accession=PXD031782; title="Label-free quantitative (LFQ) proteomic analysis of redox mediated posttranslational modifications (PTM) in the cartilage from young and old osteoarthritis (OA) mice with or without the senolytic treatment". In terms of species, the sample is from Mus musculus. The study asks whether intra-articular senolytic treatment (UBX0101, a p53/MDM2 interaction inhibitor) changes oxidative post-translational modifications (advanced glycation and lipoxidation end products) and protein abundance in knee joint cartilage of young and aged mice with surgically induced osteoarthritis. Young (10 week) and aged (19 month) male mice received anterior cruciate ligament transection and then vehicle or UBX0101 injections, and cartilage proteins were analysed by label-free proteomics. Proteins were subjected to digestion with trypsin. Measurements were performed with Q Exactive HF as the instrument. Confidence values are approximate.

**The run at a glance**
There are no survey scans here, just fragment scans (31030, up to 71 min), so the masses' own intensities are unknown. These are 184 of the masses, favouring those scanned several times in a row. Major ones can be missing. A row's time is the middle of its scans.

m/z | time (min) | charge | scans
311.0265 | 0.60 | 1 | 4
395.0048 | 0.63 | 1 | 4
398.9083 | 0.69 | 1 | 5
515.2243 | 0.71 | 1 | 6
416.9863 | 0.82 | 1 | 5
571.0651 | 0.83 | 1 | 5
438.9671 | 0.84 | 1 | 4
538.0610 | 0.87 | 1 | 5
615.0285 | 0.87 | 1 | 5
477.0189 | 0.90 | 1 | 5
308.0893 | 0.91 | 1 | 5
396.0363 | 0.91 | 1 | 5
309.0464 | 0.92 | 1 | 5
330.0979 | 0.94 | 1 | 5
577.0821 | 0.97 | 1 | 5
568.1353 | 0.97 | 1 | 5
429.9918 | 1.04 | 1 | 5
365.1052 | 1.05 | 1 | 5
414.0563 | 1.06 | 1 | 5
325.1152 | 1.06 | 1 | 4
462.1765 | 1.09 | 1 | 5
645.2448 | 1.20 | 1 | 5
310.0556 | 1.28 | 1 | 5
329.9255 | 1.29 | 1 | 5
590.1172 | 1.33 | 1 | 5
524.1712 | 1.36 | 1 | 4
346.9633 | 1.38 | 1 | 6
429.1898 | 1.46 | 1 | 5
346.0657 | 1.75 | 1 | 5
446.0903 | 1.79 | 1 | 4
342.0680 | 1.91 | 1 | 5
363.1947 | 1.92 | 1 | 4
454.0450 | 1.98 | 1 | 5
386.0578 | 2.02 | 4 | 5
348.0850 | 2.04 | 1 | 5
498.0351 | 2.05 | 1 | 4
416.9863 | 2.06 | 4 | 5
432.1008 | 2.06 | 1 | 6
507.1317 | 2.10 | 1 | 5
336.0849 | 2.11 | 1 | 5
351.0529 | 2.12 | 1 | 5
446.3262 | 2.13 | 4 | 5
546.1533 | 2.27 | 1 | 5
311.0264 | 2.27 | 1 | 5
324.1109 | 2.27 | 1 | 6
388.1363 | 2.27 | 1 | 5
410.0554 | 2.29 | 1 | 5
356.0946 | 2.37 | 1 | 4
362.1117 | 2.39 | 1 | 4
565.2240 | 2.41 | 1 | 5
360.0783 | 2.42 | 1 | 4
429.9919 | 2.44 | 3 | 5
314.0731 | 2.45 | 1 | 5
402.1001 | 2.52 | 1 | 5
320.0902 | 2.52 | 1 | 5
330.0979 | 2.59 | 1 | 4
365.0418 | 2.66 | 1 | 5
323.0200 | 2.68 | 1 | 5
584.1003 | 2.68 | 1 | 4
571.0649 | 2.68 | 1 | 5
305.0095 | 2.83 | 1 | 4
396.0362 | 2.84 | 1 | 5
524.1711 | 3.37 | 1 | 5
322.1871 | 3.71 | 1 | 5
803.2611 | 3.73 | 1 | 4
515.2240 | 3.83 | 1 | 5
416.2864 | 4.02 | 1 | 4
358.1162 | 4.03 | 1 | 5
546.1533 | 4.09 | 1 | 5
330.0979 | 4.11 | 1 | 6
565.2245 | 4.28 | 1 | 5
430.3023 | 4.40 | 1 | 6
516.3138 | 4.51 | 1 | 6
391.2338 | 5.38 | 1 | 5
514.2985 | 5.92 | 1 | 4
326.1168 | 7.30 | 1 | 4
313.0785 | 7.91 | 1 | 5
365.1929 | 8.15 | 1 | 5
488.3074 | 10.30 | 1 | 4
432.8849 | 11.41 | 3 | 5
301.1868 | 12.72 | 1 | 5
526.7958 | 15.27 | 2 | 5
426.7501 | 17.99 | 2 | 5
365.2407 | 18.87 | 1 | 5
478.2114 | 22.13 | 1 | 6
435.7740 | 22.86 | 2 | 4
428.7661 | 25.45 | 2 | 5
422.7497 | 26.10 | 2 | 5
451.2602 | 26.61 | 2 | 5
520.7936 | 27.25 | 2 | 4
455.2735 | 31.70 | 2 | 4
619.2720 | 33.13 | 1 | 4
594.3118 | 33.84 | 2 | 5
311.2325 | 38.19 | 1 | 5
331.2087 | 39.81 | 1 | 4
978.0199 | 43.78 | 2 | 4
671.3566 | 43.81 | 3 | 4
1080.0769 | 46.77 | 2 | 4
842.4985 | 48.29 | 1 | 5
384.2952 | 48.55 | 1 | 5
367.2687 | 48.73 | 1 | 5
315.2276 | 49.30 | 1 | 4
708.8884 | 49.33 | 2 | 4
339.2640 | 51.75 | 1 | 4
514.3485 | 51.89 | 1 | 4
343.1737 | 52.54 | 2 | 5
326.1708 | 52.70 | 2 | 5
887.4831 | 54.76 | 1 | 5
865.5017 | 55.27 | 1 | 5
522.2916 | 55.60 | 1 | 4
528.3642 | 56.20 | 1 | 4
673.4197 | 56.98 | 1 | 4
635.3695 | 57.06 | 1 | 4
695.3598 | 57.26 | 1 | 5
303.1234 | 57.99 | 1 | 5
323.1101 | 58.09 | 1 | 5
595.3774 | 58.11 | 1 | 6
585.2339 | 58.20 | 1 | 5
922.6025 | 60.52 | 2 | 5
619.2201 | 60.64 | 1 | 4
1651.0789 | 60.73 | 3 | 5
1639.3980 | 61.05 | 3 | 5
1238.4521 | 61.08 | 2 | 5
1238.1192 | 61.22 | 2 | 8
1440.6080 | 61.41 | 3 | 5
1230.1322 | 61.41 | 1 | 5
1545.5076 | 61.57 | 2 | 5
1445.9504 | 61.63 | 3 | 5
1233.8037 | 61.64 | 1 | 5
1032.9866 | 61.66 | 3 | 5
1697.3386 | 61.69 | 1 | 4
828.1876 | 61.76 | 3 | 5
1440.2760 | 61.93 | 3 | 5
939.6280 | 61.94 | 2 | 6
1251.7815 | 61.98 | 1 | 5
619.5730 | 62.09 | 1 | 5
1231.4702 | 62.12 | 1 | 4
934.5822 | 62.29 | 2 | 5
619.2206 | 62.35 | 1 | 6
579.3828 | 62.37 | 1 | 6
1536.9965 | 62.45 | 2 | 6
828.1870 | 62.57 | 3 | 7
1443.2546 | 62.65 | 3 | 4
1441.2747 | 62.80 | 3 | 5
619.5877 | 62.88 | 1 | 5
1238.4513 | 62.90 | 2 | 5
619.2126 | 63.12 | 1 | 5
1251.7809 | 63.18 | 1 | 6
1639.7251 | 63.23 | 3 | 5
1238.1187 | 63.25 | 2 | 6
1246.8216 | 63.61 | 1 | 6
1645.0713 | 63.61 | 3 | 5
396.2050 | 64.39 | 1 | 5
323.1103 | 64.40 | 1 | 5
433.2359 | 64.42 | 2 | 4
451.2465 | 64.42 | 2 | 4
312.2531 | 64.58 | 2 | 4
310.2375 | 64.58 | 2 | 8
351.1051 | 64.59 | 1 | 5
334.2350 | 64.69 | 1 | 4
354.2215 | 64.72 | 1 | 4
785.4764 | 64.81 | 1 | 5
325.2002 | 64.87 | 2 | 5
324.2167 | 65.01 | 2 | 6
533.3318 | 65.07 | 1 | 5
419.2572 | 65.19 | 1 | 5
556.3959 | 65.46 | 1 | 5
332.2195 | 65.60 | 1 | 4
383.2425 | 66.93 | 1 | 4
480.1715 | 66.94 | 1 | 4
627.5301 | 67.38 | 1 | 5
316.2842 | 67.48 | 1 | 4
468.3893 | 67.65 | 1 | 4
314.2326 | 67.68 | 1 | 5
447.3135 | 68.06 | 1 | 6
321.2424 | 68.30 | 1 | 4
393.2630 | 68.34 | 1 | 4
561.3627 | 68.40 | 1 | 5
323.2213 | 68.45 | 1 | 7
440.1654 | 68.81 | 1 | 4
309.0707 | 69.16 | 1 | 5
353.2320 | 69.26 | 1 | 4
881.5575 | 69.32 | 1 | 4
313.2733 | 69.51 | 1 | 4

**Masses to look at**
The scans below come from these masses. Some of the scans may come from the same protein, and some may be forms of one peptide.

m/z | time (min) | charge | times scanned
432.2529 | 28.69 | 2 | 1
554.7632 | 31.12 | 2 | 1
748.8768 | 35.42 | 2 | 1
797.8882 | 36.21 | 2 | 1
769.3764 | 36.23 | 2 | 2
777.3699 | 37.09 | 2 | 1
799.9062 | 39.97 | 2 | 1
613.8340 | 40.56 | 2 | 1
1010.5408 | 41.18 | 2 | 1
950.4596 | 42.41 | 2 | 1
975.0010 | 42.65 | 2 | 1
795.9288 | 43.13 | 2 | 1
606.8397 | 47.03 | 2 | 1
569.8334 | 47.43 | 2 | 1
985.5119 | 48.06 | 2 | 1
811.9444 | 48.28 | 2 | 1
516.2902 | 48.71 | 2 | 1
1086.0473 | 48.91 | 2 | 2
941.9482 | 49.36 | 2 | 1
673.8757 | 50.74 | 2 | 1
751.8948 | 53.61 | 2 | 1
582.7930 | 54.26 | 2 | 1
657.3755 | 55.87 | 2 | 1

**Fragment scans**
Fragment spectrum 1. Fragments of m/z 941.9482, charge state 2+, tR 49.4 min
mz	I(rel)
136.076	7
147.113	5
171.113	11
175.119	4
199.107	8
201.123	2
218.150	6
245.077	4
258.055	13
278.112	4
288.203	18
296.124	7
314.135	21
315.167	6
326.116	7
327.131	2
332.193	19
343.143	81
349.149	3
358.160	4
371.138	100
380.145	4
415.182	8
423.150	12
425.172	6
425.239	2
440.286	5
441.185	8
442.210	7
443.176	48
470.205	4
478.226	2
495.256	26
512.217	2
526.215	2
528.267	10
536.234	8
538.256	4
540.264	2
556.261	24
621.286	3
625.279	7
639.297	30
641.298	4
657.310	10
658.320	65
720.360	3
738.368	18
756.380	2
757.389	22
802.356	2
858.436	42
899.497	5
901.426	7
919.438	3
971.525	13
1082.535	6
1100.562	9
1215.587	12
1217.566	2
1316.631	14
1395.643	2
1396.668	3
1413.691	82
Matched peaks: 136.076 is immonium Y, 147.113 is y1, 171.113 is int PT-28, 199.107 is int PT, 201.123 is y2-17, 218.150 is y2, 245.077 is int DE, 258.055 is b2, 278.112 is int YN, 296.124 is int PTD-18, 314.135 is int PTD, 315.167 is y3-17, 332.193 is y3, 343.143 is a3, 349.149 is int YNA, 358.160 is int DEI, 371.138 is b3, 442.210 is a4, 443.176 is int PTDE, 470.205 is b4, 478.226 is y4-17, 495.256 is y4, 512.217 is int YYNA, 556.261 is int PTDEI, 641.298 is y5-17, 657.310 is int PTDEIT, 658.320 is y5, 757.389 is y6, 858.436 is y7, 971.525 is y8, 1100.562 is y9, 1215.587 is y10, 1316.631 is y11, 1396.668 is y12-17, 1413.691 is y12
Proposed sequence: C(cam)N(-nh3)LVPTDEITVYYNAK, likely
Source protein: Isoleucine--tRNA ligase, cytoplasmic (Iars1, Q8BU30), if the peptide is right

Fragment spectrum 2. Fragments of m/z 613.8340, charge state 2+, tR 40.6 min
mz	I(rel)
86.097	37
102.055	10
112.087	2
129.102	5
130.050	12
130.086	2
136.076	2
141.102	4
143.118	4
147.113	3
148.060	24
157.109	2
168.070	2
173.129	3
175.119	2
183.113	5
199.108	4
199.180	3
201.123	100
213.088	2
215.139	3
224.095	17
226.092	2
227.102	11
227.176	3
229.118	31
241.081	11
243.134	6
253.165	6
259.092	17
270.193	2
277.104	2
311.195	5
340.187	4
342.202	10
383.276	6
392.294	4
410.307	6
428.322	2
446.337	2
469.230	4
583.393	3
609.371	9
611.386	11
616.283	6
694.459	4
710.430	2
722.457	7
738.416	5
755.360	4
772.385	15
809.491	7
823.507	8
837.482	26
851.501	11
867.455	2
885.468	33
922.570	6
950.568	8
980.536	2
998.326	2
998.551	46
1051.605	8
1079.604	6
Matched peaks: 86.097 is immonium L/I, 102.055 is immonium E, 112.087 is immonium R-17, 130.050 is y1-18, 148.060 is y1, 199.108 is int PE-28, 199.180 is int IL-28, 201.123 is a2, 215.139 is int EL-28, 227.102 is int PE, 227.176 is int IL, 229.118 is b2, 243.134 is int EL, 259.092 is y2-18, 270.193 is int LR, 277.104 is y2, 340.187 is int PEL, 342.202 is b3, 383.276 is int LLR, 469.230 is int PELE, 583.393 is a5, 611.386 is b5, 616.283 is y5, 755.360 is y6-17, 772.385 is y6, 809.491 is a7, 837.482 is b7, 867.455 is y7-18, 885.468 is y7, 922.570 is a8, 950.568 is b8, 980.536 is y8-18, 998.551 is y8, 1079.604 is b9
Proposed sequence: DILLRPELEE, near certain
Source protein: NADH-cytochrome b5 reductase 3 (Cyb5r3, Q9DCN2)

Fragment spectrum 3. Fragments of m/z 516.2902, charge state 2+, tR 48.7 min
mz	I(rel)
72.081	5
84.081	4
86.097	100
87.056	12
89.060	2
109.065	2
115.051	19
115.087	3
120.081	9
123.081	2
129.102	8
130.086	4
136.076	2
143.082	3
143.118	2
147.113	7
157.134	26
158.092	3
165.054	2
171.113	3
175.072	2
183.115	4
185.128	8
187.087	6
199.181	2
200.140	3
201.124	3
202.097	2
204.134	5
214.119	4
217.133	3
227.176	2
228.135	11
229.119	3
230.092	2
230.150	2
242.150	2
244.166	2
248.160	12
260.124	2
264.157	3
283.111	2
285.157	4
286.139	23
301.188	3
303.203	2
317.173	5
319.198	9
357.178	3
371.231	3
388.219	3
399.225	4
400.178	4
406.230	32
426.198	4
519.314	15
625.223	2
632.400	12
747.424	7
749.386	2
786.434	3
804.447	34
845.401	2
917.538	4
Matched peaks: 84.081 is immonium K-17, 86.097 is immonium L/I, 87.056 is a1, 115.051 is b1, 129.102 is y1-18, 130.086 is y1-17, 143.118 is int LG-28, 147.113 is y1, 171.113 is int LG, 199.181 is int LI-28, 200.140 is a2, 201.124 is int IS, 227.176 is int LI, 228.135 is b2, 229.119 is int DL, 230.150 is y2-18, 248.160 is y2, 260.124 is int SAT, 285.157 is b3, 286.139 is int LGD, 301.188 is y3-18, 319.198 is y3, 388.219 is y4-18, 399.225 is int LGDL, 400.178 is b4, 406.230 is y4, 519.314 is y5, 632.400 is y6, 747.424 is y7, 786.434 is y8-18, 804.447 is y8, 917.538 is y9
Proposed sequence: (carb)-ALGDLISATK, very likely
Source protein: Talin-1 (Tln1, P26039)

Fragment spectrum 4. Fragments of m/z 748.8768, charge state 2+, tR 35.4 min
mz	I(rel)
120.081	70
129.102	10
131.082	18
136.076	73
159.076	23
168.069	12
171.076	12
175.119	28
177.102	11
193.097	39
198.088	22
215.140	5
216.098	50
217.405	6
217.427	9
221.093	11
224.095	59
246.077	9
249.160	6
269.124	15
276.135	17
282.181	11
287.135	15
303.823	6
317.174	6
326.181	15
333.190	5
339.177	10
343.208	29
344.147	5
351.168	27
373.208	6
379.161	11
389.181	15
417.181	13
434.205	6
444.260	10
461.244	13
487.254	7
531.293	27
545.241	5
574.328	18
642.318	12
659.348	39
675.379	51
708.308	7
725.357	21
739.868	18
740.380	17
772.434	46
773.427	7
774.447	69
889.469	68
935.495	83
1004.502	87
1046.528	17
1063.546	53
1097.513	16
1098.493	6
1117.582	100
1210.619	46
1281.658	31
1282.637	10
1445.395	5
Matched peaks: 120.081 is immonium F, 131.082 is int SA-28, 136.076 is immonium Y, 159.076 is int SA, 175.119 is y1, 198.088 is b2-18, 216.098 is b2, 269.124 is b3-18, 276.135 is int FQ, 287.135 is b3, 326.181 is y3-17, 343.208 is y3, 417.181 is b4-17, 434.205 is b4, 444.260 is y4, 531.293 is y5, 545.241 is b5-17, 642.318 is y6-17, 659.348 is y6, 708.308 is b6-17, 739.868 is precursor-18^2, 772.434 is y7, 935.495 is y8, 1046.528 is y9-17, 1063.546 is y9, 1210.619 is y10, 1281.658 is y11
Proposed sequence: QSAFQYLQSTPAR, near certain
Source protein: Cartilage intermediate layer protein 1 (Cilp, Q66K08)

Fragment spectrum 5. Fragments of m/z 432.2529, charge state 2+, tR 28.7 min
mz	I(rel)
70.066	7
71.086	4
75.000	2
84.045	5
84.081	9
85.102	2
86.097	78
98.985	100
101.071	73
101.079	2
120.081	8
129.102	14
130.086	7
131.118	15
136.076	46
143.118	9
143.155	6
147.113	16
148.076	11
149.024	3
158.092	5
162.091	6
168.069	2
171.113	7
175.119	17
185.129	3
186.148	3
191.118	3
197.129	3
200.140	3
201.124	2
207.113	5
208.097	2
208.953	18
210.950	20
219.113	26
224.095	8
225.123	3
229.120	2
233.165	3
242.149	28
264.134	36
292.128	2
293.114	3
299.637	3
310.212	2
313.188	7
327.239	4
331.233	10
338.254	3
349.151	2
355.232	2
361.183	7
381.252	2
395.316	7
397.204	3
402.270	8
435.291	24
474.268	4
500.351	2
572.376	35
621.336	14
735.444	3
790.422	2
Matched peaks: 84.081 is immonium K-17, 86.097 is immonium L/I, 101.071 is a1, 129.102 is y1-18, 130.086 is y1-17, 136.076 is immonium Y, 143.118 is int GL-28, 147.113 is y1, 171.113 is int GL, 185.129 is int LA, 200.140 is y2-18, 201.124 is y2-17, 242.149 is int GLA, 264.134 is a2, 292.128 is b2, 331.233 is y3, 349.151 is b3, 355.232 is int GLAL, 402.270 is y4, 572.376 is y6, 735.444 is y7
Proposed sequence: (cam)-AYGLALAK, likely
Source protein: Transketolase (Tkt, P40142) (or a close relative), if the peptide is right

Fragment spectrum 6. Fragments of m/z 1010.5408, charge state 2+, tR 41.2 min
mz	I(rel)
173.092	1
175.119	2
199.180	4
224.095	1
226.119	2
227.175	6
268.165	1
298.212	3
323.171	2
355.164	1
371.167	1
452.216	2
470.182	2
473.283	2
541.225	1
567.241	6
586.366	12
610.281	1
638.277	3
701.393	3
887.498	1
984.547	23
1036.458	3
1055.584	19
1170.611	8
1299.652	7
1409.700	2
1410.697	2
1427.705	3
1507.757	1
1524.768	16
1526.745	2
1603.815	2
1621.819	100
Matched peaks: 173.092 is int AT, 175.119 is y1, 199.180 is a2, 226.119 is int PQ, 227.175 is b2, 298.212 is b3, 323.171 is int PPQ, 355.164 is int PQE, 452.216 is int PPQE, 473.283 is y4, 541.225 is int PQEDA, 567.241 is int PPQED, 586.366 is y5, 638.277 is int PPQEDA, 701.393 is y6, 887.498 is y8, 984.547 is y9, 1055.584 is y10, 1170.611 is y11, 1299.652 is y12, 1409.700 is y13-18, 1410.697 is y13-17, 1427.705 is y13, 1524.768 is y14, 1603.815 is y15-18, 1621.819 is y15
Proposed sequence: ILATPPQEDAPSVDIANIR, near certain
Source protein: Transketolase (Tkt, P40142)

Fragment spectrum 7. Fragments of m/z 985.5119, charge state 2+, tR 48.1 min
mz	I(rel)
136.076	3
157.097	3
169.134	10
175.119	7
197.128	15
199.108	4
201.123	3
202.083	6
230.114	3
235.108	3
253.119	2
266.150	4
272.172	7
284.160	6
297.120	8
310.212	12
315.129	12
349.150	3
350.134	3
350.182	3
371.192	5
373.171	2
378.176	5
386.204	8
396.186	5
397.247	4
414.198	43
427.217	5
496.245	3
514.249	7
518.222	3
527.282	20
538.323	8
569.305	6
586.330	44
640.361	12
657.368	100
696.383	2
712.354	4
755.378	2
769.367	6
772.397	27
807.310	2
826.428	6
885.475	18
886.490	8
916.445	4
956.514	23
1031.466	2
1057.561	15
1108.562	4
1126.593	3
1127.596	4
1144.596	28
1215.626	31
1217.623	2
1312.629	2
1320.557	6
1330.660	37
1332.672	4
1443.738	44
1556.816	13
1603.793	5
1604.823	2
Matched peaks: 169.134 is int PV-28, 175.119 is y1, 197.128 is int PV, 202.083 is int SN, 266.150 is int SPV-18, 284.160 is int SPV, 297.120 is b3-18, 310.212 is int PVI, 315.129 is b3, 371.192 is int AIDA, 386.204 is a4, 396.186 is b4-18, 397.247 is int SPVI, 414.198 is b4, 527.282 is b5, 538.323 is int PVIID, 569.305 is y5-17, 586.330 is y5, 640.361 is b6, 657.368 is y6, 772.397 is y7, 826.428 is b8, 885.475 is y8, 956.514 is y9, 1057.561 is y10, 1126.593 is y11-18, 1127.596 is y11-18 iso1, 1144.596 is y11, 1215.626 is y12, 1330.660 is y13, 1443.738 is y14, 1556.816 is y15
Proposed sequence: (carb)-SSPVIIDASTAIDAPSNLR, very likely
Source protein: Fibronectin (Fn1, P11276)

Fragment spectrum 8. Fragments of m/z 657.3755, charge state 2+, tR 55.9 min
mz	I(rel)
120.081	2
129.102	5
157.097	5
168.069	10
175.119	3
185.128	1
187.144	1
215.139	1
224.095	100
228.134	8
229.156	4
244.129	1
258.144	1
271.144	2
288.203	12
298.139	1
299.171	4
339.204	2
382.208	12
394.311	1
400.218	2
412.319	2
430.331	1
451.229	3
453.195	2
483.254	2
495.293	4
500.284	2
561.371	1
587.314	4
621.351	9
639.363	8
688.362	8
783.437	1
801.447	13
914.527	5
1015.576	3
Matched peaks: 129.102 is a1, 157.097 is b1, 175.119 is y1, 228.134 is b2, 244.129 is int AAT, 288.203 is y2, 299.171 is b3, 382.208 is b4-18, 400.218 is b4, 483.254 is y4-17, 495.293 is b5-18, 500.284 is y4, 587.314 is y5, 688.362 is y6, 783.437 is y7-18, 801.447 is y7, 914.527 is y8, 1015.576 is y9
Proposed sequence: (carb)-IAATILTSPDLR, very likely
Source protein: Aspartate aminotransferase, mitochondrial (Got2, P05202)

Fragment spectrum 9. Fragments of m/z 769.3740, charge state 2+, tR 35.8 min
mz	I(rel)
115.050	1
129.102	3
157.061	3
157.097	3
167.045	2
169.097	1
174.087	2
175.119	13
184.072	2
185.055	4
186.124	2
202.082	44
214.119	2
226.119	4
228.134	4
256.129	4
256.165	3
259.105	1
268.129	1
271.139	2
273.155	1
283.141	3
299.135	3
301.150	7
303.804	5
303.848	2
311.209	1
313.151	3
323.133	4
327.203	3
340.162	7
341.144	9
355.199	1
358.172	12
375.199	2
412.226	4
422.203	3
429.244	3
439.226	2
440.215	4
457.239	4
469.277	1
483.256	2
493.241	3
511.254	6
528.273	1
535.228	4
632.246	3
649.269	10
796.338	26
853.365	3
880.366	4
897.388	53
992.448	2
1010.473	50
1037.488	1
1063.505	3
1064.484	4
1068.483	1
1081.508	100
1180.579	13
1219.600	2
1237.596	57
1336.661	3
Matched peaks: 129.102 is int VG-28, 157.097 is int VG, 174.087 is a2, 175.119 is y1, 184.072 is b2-18, 185.055 is b2-17, 186.124 is int NV-28, 202.082 is b2, 214.119 is int NV, 228.134 is int GVA, 256.165 is int VGV, 271.139 is int NVG, 273.155 is a3, 283.141 is b3-18, 301.150 is b3, 327.203 is int VGVA, 340.162 is b4-18, 341.144 is b4-17, 358.172 is b4, 375.199 is y3, 429.244 is a5, 439.226 is b5-18, 440.215 is b5-17, 457.239 is b5, 511.254 is b6-17, 528.273 is b6, 535.228 is y4, 632.246 is y5-17, 649.269 is y5, 796.338 is y6, 880.366 is y7-17, 897.388 is y7, 992.448 is y8-18, 1010.473 is y8, 1063.505 is y9-18, 1064.484 is y9-17, 1081.508 is y9, 1180.579 is y10, 1219.600 is y11-18, 1237.596 is y11, 1336.661 is y12
Proposed sequence: SNVGVALTFNC(cam)AER, near certain
Source protein: Cartilage intermediate layer protein 1 (Cilp, Q66K08)

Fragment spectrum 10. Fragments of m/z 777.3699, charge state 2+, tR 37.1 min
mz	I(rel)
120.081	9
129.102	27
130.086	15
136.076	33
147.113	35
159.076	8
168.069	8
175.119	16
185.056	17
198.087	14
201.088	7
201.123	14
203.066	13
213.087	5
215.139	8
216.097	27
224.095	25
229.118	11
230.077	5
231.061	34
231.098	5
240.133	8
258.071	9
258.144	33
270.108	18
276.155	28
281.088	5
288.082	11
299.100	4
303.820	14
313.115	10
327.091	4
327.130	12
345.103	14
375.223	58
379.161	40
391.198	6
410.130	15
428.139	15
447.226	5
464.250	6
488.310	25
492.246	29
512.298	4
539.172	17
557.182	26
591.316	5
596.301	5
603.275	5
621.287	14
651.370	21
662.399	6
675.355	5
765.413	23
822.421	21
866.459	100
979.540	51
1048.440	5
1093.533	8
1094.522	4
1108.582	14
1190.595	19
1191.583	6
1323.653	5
Matched peaks: 129.102 is y1-18, 130.086 is y1-17, 136.076 is immonium Y, 147.113 is y1, 159.076 is int GT, 198.087 is int TN-18, 201.123 is int VE-28, 203.066 is a2, 213.087 is int TE-18, 215.139 is int IT, 216.097 is int TN, 229.118 is int VE, 230.077 is int DGG, 231.061 is b2, 231.098 is int TE, 258.144 is y2-18, 276.155 is y2, 288.082 is b3, 327.091 is b4-18, 345.103 is b4, 375.223 is y3, 379.161 is int TNY, 391.198 is int NYI, 428.139 is b5-18, 488.310 is y4, 492.246 is int ITNY, 557.182 is b6-18, 651.370 is y5, 765.413 is y6, 866.459 is y7, 979.540 is y8, 1108.582 is y9
Proposed sequence: DDGGTEITNYIVEK, near certain
Source protein: Titin (Ttn, A2ASS6)

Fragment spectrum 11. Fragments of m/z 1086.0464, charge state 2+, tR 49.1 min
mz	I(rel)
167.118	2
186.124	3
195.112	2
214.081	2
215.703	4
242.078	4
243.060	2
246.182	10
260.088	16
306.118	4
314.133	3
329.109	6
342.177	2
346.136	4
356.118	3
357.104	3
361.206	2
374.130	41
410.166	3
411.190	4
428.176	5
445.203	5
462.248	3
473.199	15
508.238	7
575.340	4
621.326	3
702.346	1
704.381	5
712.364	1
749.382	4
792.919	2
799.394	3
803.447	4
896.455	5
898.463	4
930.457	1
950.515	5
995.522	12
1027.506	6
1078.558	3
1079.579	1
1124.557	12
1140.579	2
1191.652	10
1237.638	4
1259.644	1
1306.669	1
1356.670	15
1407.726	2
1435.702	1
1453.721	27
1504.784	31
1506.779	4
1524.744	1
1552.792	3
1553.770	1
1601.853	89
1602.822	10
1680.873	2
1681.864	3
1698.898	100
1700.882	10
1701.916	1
Matched peaks: 167.118 is int PP-28, 195.112 is int PP, 242.078 is b2-18, 246.182 is y2, 260.088 is b2, 314.133 is int PTD, 346.136 is a3, 356.118 is b3-18, 357.104 is b3-17, 361.206 is y3, 374.130 is b3, 445.203 is a4, 462.248 is y4, 473.199 is b4, 508.238 is int PPPTD, 575.340 is y5, 621.326 is int PPPTDL, 702.346 is int PTDLQF, 704.381 is y6, 792.919 is y14-17^2, 803.447 is y7, 950.515 is y8, 1078.558 is y9, 1191.652 is y10, 1306.669 is y11, 1407.726 is y12, 1504.784 is y13, 1601.853 is y14, 1680.873 is y15-18, 1681.864 is y15-17, 1698.898 is y15
Proposed sequence: (cam)-SDNVPPPTDLQFVELTDVK, likely
Source protein: Fibronectin (Fn1, P11276), if the peptide is right

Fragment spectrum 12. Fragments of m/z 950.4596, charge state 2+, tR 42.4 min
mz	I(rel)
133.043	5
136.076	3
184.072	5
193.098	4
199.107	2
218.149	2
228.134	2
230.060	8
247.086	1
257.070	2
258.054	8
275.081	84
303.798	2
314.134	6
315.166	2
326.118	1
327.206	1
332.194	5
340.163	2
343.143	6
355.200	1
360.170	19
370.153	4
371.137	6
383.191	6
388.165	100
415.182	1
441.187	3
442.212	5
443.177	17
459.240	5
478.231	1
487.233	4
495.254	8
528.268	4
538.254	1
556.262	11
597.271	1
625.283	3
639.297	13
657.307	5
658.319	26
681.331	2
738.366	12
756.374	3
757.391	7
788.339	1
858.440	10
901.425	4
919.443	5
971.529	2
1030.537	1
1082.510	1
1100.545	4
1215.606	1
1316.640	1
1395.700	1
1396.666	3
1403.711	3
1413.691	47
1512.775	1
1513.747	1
Matched peaks: 133.043 is a1, 136.076 is immonium Y, 199.107 is int PT, 218.149 is y2, 228.134 is int NL, 247.086 is a2, 257.070 is b2-18, 258.054 is b2-17, 275.081 is b2, 314.134 is int PTD, 315.166 is y3-17, 332.194 is y3, 360.170 is a3, 370.153 is b3-18, 371.137 is b3-17, 388.165 is b3, 443.177 is int PTDE, 459.240 is a4, 478.231 is y4-17, 487.233 is b4, 495.254 is y4, 556.262 is int PTDEI, 657.307 is int PTDEIT, 658.319 is y5, 757.391 is y6, 858.440 is y7, 971.529 is y8, 1100.545 is y9, 1215.606 is y10, 1316.640 is y11, 1395.700 is y12-18, 1396.666 is y12-17, 1413.691 is y12, 1512.775 is y13
Proposed sequence: C(cam)NLVPTDEITVYYNAK, near certain
Source protein: Isoleucine--tRNA ligase, cytoplasmic (Iars1, Q8BU30)

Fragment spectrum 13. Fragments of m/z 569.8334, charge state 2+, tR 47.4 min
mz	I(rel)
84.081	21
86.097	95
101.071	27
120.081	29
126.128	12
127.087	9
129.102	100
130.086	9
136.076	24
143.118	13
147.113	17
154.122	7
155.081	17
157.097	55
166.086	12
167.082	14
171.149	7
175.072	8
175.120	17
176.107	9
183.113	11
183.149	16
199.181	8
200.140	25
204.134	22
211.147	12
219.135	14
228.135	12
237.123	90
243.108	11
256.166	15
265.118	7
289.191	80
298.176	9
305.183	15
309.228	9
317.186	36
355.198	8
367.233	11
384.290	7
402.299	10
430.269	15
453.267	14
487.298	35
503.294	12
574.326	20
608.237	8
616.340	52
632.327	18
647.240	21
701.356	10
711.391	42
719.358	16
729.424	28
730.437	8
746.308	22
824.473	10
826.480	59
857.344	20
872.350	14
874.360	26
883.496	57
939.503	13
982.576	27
Matched peaks: 86.097 is immonium L/I, 129.102 is a1, 157.097 is b1, 175.120 is y1, 256.166 is b2, 367.233 is int VGPL, 487.298 is y4, 616.340 is y5, 729.424 is y6, 826.480 is y7, 883.496 is y8, 982.576 is y9
Proposed sequence: (carb)-IVGPLEVNVR, very likely
Source protein: Cartilage intermediate layer protein 1 (Cilp, Q66K08)

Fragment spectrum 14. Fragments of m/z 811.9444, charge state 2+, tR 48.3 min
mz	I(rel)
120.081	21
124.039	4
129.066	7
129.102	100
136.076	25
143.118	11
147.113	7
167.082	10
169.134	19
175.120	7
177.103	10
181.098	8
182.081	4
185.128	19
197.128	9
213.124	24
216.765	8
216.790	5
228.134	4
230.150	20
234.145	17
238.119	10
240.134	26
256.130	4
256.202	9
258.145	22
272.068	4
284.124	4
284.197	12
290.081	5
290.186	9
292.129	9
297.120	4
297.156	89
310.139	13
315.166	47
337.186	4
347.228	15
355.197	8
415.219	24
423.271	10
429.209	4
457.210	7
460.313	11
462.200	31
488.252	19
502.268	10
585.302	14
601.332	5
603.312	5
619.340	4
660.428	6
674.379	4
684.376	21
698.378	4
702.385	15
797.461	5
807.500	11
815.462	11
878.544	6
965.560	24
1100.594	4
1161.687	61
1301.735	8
Matched peaks: 120.081 is immonium F, 129.102 is a2, 147.113 is y1, 169.134 is int PV-28, 197.128 is int PV, 230.150 is a3, 234.145 is y2, 240.134 is b3-18, 258.145 is b3, 297.156 is b4-18, 315.166 is b4, 347.228 is y3, 355.197 is int PVSA, 460.313 is y4, 462.200 is b5, 502.268 is int PVSAF, 603.312 is int PVSAFT, 660.428 is y6, 674.379 is y13-18^2, 807.500 is y7, 878.544 is y8, 965.560 is y9, 1161.687 is y11
Proposed sequence: GVTGM(ox)PVSAFTVILSK, near certain
Source protein: Collagen alpha-1(X) chain (Col10a1, Q05306)

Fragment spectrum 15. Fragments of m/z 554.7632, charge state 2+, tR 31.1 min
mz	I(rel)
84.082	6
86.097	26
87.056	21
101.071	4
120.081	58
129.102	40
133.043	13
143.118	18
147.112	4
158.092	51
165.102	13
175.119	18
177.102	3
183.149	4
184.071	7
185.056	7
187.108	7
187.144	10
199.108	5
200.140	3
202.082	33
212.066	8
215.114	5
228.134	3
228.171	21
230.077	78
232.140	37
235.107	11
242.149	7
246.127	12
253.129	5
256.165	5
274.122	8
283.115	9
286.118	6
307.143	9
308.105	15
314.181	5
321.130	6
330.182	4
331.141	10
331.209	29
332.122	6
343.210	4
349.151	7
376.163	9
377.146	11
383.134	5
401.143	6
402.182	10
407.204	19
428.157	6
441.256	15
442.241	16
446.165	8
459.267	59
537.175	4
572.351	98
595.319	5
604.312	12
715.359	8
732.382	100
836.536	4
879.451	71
Matched peaks: 86.097 is immonium L/I, 87.056 is a1, 101.071 is immonium Q, 120.081 is immonium F, 133.043 is immonium C(cam), 158.092 is y1-17, 175.119 is y1, 200.140 is int QV-28, 202.082 is a2, 212.066 is b2-18, 215.114 is y2-17, 228.134 is int QV, 230.077 is b2, 232.140 is y2, 242.149 is int IQ, 246.127 is int C(cam)I-28, 274.122 is int C(cam)I, 308.105 is int FC(cam), 314.181 is y3-17, 331.209 is y3, 349.151 is a3, 377.146 is b3, 402.182 is int C(cam)IQ, 441.256 is y4-18, 442.241 is y4-17, 459.267 is y4, 537.175 is b4, 572.351 is y5, 715.359 is y6-17, 732.382 is y6, 879.451 is y7
Proposed sequence: (cam)-GDFC(cam)IQVGR, likely
Source protein: Nucleoside diphosphate kinase A (Nme1, P15532) (or a close relative), if the peptide is right

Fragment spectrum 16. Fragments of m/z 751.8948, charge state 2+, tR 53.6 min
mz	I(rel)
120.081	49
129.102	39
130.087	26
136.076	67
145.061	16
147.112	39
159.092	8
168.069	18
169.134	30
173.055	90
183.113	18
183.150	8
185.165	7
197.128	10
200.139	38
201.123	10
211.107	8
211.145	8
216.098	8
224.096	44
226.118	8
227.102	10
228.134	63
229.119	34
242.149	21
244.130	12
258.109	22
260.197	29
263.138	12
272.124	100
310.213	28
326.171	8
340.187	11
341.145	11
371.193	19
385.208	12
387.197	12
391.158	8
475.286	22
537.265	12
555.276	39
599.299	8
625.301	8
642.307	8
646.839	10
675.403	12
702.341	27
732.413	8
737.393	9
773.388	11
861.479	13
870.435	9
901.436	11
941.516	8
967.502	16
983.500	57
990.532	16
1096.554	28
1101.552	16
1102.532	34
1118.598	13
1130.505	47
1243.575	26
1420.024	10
Matched peaks: 129.102 is y1-18, 130.087 is y1-17, 145.061 is a1, 147.112 is y1, 159.092 is immonium W, 173.055 is b1, 244.130 is a2, 260.197 is y2, 272.124 is b2, 371.193 is int IQE, 385.208 is b3, 475.286 is y4, 642.307 is b5, 675.403 is y6, 861.479 is y7, 990.532 is y8, 1101.552 is y9-17, 1118.598 is y9
Proposed sequence: (carb)-EVIQEWSLTNIK, very likely
Source protein: Talin-1 (Tln1, P26039)

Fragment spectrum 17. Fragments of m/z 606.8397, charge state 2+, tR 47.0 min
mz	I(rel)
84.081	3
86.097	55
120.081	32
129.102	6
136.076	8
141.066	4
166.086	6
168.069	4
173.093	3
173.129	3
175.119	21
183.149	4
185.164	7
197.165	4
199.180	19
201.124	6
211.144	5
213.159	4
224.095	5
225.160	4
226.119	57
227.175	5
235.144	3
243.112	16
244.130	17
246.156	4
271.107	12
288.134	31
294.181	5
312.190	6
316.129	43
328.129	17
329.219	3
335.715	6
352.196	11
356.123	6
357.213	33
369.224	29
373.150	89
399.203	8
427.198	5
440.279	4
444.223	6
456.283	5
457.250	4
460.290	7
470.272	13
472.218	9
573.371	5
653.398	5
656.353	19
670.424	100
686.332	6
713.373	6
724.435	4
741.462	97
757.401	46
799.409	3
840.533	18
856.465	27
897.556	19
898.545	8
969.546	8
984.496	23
Matched peaks: 86.097 is immonium L/I, 175.119 is y1, 226.119 is b2-18, 244.130 is b2, 329.219 is a3, 352.196 is y3-17, 357.213 is b3, 369.224 is y3, 456.283 is b4, 470.272 is y4, 656.353 is y5, 757.401 is y6, 856.465 is y7, 969.546 is y8
Proposed sequence: (carb)-TVLVTWTPPR, very likely
Source protein: Fibronectin (Fn1, P11276)

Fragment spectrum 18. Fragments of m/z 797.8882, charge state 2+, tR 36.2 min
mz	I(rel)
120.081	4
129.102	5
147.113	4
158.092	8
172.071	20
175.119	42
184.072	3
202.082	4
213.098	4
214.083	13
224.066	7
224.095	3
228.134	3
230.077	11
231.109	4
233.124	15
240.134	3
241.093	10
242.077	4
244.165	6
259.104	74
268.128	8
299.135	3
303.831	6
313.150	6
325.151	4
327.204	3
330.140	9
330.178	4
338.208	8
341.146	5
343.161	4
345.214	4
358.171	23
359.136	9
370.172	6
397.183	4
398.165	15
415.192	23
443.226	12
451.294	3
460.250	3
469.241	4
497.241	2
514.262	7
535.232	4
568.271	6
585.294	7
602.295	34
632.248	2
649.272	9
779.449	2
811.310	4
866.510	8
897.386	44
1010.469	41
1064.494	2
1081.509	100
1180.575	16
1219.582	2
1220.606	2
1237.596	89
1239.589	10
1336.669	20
Matched peaks: 120.081 is immonium F, 158.092 is y1-17, 175.119 is y1, 228.134 is int GVA, 231.109 is a2, 241.093 is b2-18, 242.077 is b2-17, 259.104 is b2, 327.204 is int VGVA, 330.178 is a3, 341.146 is b3-17, 358.171 is b3, 397.183 is b4-18, 398.165 is b4-17, 415.192 is b4, 514.262 is b5, 535.232 is y4, 568.271 is b6-17, 585.294 is b6, 632.248 is y5-17, 649.272 is y5, 897.386 is y7, 1010.469 is y8, 1081.509 is y9, 1180.575 is y10, 1219.582 is y11-18, 1237.596 is y11, 1336.669 is y12
Proposed sequence: (cam)-SNVGVALTFNC(cam)AER, toss-up
Source protein: Cartilage intermediate layer protein 1 (Cilp, Q66K08), if the peptide is right

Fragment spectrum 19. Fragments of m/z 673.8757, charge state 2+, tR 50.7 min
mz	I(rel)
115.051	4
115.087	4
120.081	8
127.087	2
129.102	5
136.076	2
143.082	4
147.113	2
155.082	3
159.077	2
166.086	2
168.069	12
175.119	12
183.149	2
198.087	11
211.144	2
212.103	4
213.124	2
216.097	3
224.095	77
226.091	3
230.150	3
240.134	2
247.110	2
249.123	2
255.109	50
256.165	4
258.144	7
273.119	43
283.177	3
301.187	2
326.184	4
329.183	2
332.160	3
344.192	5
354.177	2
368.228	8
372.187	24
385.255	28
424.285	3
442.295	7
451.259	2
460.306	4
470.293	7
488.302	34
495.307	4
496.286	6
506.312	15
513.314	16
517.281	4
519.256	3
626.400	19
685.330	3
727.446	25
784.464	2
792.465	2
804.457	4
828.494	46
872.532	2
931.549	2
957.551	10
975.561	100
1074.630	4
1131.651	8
Matched peaks: 115.051 is b1, 120.081 is immonium F, 159.077 is int TG, 175.119 is y1, 183.149 is int PL-28, 198.087 is b2-18, 211.144 is int PL, 216.097 is b2, 240.134 is int TGV-18, 249.123 is int FT, 255.109 is b3-18, 258.144 is int TGV, 273.119 is b3, 344.192 is a4, 354.177 is b4-18, 368.228 is y3-17, 372.187 is b4, 385.255 is y3, 496.286 is y4-17, 513.314 is y4, 519.256 is b5, 626.400 is y5, 727.446 is y6, 828.494 is y7, 957.551 is y8-18, 975.561 is y8, 1074.630 is y9, 1131.651 is y10
Proposed sequence: (carb)-ATGVFTTLQPLR, very likely
Source protein: Fibronectin (Fn1, P11276)

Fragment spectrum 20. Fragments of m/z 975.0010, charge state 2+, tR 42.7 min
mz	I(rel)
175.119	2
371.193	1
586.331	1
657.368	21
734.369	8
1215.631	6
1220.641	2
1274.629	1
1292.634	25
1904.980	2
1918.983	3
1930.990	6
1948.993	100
Matched peaks: 175.119 is y1, 371.193 is b4, 586.331 is y5, 657.368 is y6, 734.369 is b7, 1215.631 is y12, 1274.629 is b13-18, 1292.634 is b13, 1948.993 is precursor
Proposed sequence: SSPVIIDASTAIDAPSNLR, carrying a sodium ion in place of a proton (+21.982 Da) at an undetermined site, toss-up
Source protein: Fibronectin (Fn1, P11276), if the peptide is right

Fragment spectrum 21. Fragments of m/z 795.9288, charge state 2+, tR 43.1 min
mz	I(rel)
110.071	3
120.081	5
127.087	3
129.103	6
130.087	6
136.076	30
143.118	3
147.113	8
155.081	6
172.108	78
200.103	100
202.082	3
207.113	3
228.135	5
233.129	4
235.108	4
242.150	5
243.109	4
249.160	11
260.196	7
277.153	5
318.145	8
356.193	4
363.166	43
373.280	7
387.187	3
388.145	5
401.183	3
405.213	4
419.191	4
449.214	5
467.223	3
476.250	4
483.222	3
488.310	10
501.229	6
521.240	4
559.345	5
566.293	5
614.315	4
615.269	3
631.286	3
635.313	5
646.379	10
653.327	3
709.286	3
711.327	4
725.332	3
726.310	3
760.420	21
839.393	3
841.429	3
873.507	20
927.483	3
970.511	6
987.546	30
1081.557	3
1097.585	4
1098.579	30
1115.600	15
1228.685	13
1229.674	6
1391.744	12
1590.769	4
Matched peaks: 129.103 is y1-18, 130.087 is y1-17, 136.076 is immonium Y, 147.113 is y1, 172.108 is a2, 200.103 is b2, 202.082 is int NS, 207.113 is int AY-28, 228.135 is int NL, 235.108 is int AY, 242.150 is int LQ, 243.109 is int QN, 249.160 is int YL-28, 260.196 is y2, 277.153 is int YL, 356.193 is int LQN, 363.166 is b3, 373.280 is y3, 387.187 is int SADL, 388.145 is int NSAD, 405.213 is int YLQ, 476.250 is b4, 488.310 is y4, 559.345 is y5, 646.379 is y6, 760.420 is y7, 873.507 is y8, 970.511 is y9-17, 987.546 is y9, 1097.585 is y10-18, 1098.579 is y10-17, 1115.600 is y10, 1228.685 is y11, 1391.744 is y12
Proposed sequence: (cam)-AAYLQNLNSADLLK, likely
Source protein: Myosin-1 (Myh1, Q5SX40), if the peptide is right

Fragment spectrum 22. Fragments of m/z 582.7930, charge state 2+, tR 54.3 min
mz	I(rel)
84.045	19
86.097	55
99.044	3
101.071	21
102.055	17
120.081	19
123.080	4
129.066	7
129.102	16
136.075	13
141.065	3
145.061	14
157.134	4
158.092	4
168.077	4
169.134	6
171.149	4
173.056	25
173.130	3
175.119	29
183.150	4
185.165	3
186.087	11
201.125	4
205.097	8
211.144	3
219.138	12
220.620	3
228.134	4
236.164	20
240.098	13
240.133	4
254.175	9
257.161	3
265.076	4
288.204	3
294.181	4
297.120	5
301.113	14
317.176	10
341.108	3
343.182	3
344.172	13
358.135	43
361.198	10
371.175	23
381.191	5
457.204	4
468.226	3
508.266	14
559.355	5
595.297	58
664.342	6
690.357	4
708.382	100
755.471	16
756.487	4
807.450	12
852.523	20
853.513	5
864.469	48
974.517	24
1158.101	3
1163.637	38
Matched peaks: 84.045 is immonium E-18, 86.097 is immonium L/I, 101.071 is immonium Q, 102.055 is immonium E, 120.081 is immonium F, 145.061 is a1, 158.092 is y1-17, 173.056 is b1, 173.130 is int LS-28, 175.119 is y1, 186.087 is int QG, 201.125 is int LS, 301.113 is b2, 341.108 is b3-17, 344.172 is y2-17, 358.135 is b3, 361.198 is y2, 457.204 is b4, 508.266 is y3, 595.297 is y4, 708.382 is y5, 807.450 is y6, 864.469 is y7, 974.517 is y8-18
Proposed sequence: (carb)-EQGVLSFWR, very likely
Source protein: ADP/ATP translocase 2 (Slc25a5, P51881)

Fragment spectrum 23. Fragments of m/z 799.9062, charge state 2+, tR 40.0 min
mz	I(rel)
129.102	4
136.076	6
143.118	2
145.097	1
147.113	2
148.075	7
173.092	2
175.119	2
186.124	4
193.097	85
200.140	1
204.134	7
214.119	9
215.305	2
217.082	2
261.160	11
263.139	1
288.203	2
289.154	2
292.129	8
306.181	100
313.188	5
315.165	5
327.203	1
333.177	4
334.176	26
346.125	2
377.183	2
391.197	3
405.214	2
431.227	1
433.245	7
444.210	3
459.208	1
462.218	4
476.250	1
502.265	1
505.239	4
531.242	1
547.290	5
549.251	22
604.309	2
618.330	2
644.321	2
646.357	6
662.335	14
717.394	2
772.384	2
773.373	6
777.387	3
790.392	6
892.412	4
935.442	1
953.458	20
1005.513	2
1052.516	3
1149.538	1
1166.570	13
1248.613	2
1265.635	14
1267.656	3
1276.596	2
Matched peaks: 129.102 is y1-18, 136.076 is immonium Y, 147.113 is y1, 186.124 is y2-18, 193.097 is a1, 204.134 is y2, 214.119 is int VN, 217.082 is int SE, 263.139 is int VY, 292.129 is int YQ, 306.181 is a2, 313.188 is int VNV, 315.165 is y3-18, 327.203 is int IVN, 333.177 is y3, 334.176 is b2, 346.125 is int SEE, 377.183 is int NVY, 391.197 is int VYQ, 405.214 is int YQI, 433.245 is b3, 444.210 is y4-18, 459.208 is int ISEE, 462.218 is y4, 476.250 is int VNVY, 505.239 is int NVYQ, 531.242 is y5-18, 547.290 is b4, 549.251 is y5, 644.321 is y6-18, 646.357 is b5, 662.335 is y6, 772.384 is y7-18, 773.373 is y7-17, 790.392 is y7, 935.442 is y8-18, 953.458 is y8, 1052.516 is y9, 1149.538 is y10-17, 1166.570 is y10, 1265.635 is y11
Proposed sequence: (cam)-YIVNVYQISEEGK, likely
Source protein: Fibronectin (Fn1, P11276), if the peptide is right

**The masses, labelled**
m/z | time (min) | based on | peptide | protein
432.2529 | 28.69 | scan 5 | (cam)-AYGLALAK (uncertain) | Tkt (or a close relative), if the peptide is right
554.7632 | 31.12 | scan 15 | (cam)-GDFC(cam)IQVGR (uncertain) | Nme1 (or a close relative), if the peptide is right
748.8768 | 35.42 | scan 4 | QSAFQYLQSTPAR | Cilp
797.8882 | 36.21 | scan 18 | (cam)-SNVGVALTFNC(cam)AER (only a guess) | Cilp, if the peptide is right
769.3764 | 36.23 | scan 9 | SNVGVALTFNC(cam)AER | Cilp
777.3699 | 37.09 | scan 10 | DDGGTEITNYIVEK | Ttn
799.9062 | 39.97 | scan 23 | (cam)-YIVNVYQISEEGK (uncertain) | Fn1, if the peptide is right
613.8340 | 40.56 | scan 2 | DILLRPELEE | Cyb5r3
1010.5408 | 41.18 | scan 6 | ILATPPQEDAPSVDIANIR | Tkt
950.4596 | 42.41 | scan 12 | C(cam)NLVPTDEITVYYNAK | Iars1
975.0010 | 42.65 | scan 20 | SSPVIIDASTAIDAPSNLR and a sodium ion in place of a proton (+21.982 Da), position not fixed by the fragments (only a guess) | Fn1, if the peptide is right
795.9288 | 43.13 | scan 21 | (cam)-AAYLQNLNSADLLK (uncertain) | Myh1, if the peptide is right
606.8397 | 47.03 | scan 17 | (carb)-TVLVTWTPPR | Fn1
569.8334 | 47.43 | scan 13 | (carb)-IVGPLEVNVR | Cilp
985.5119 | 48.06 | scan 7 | (carb)-SSPVIIDASTAIDAPSNLR | Fn1
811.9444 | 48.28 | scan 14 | GVTGM(ox)PVSAFTVILSK | Col10a1
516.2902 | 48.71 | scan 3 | (carb)-ALGDLISATK | Tln1
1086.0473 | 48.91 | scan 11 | (cam)-SDNVPPPTDLQFVELTDVK (uncertain) | Fn1, if the peptide is right
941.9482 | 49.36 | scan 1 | C(cam)N(-nh3)LVPTDEITVYYNAK (uncertain) | Iars1, if the peptide is right
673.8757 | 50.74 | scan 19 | (carb)-ATGVFTTLQPLR | Fn1
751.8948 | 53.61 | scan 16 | (carb)-EVIQEWSLTNIK | Tln1
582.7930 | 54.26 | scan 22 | (carb)-EQGVLSFWR | Slc25a5
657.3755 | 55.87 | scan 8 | (carb)-IAATILTSPDLR | Got2

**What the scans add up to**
- Scans 3 and 16: 2 peptides of Talin-1 (Tln1, P26039). These scans cover residues 346-357 and 2090-2099 of its 2541 residues.
- Scans 4, 9 and 13: 3 peptides of Cartilage intermediate layer protein 1 (Cilp, Q66K08). These scans cover residues 960-969, 1109-1122 and 1127-1139 of its 1184 residues. Scan 18 may belong here too.
- Scans 7, 17 and 19: 3 peptides of Fibronectin (Fn1, P11276). These scans cover residues 1011-1020, 1077-1088 and 1982-2000 of its 2477 residues. Scans 11, 20 and 23 may belong here too.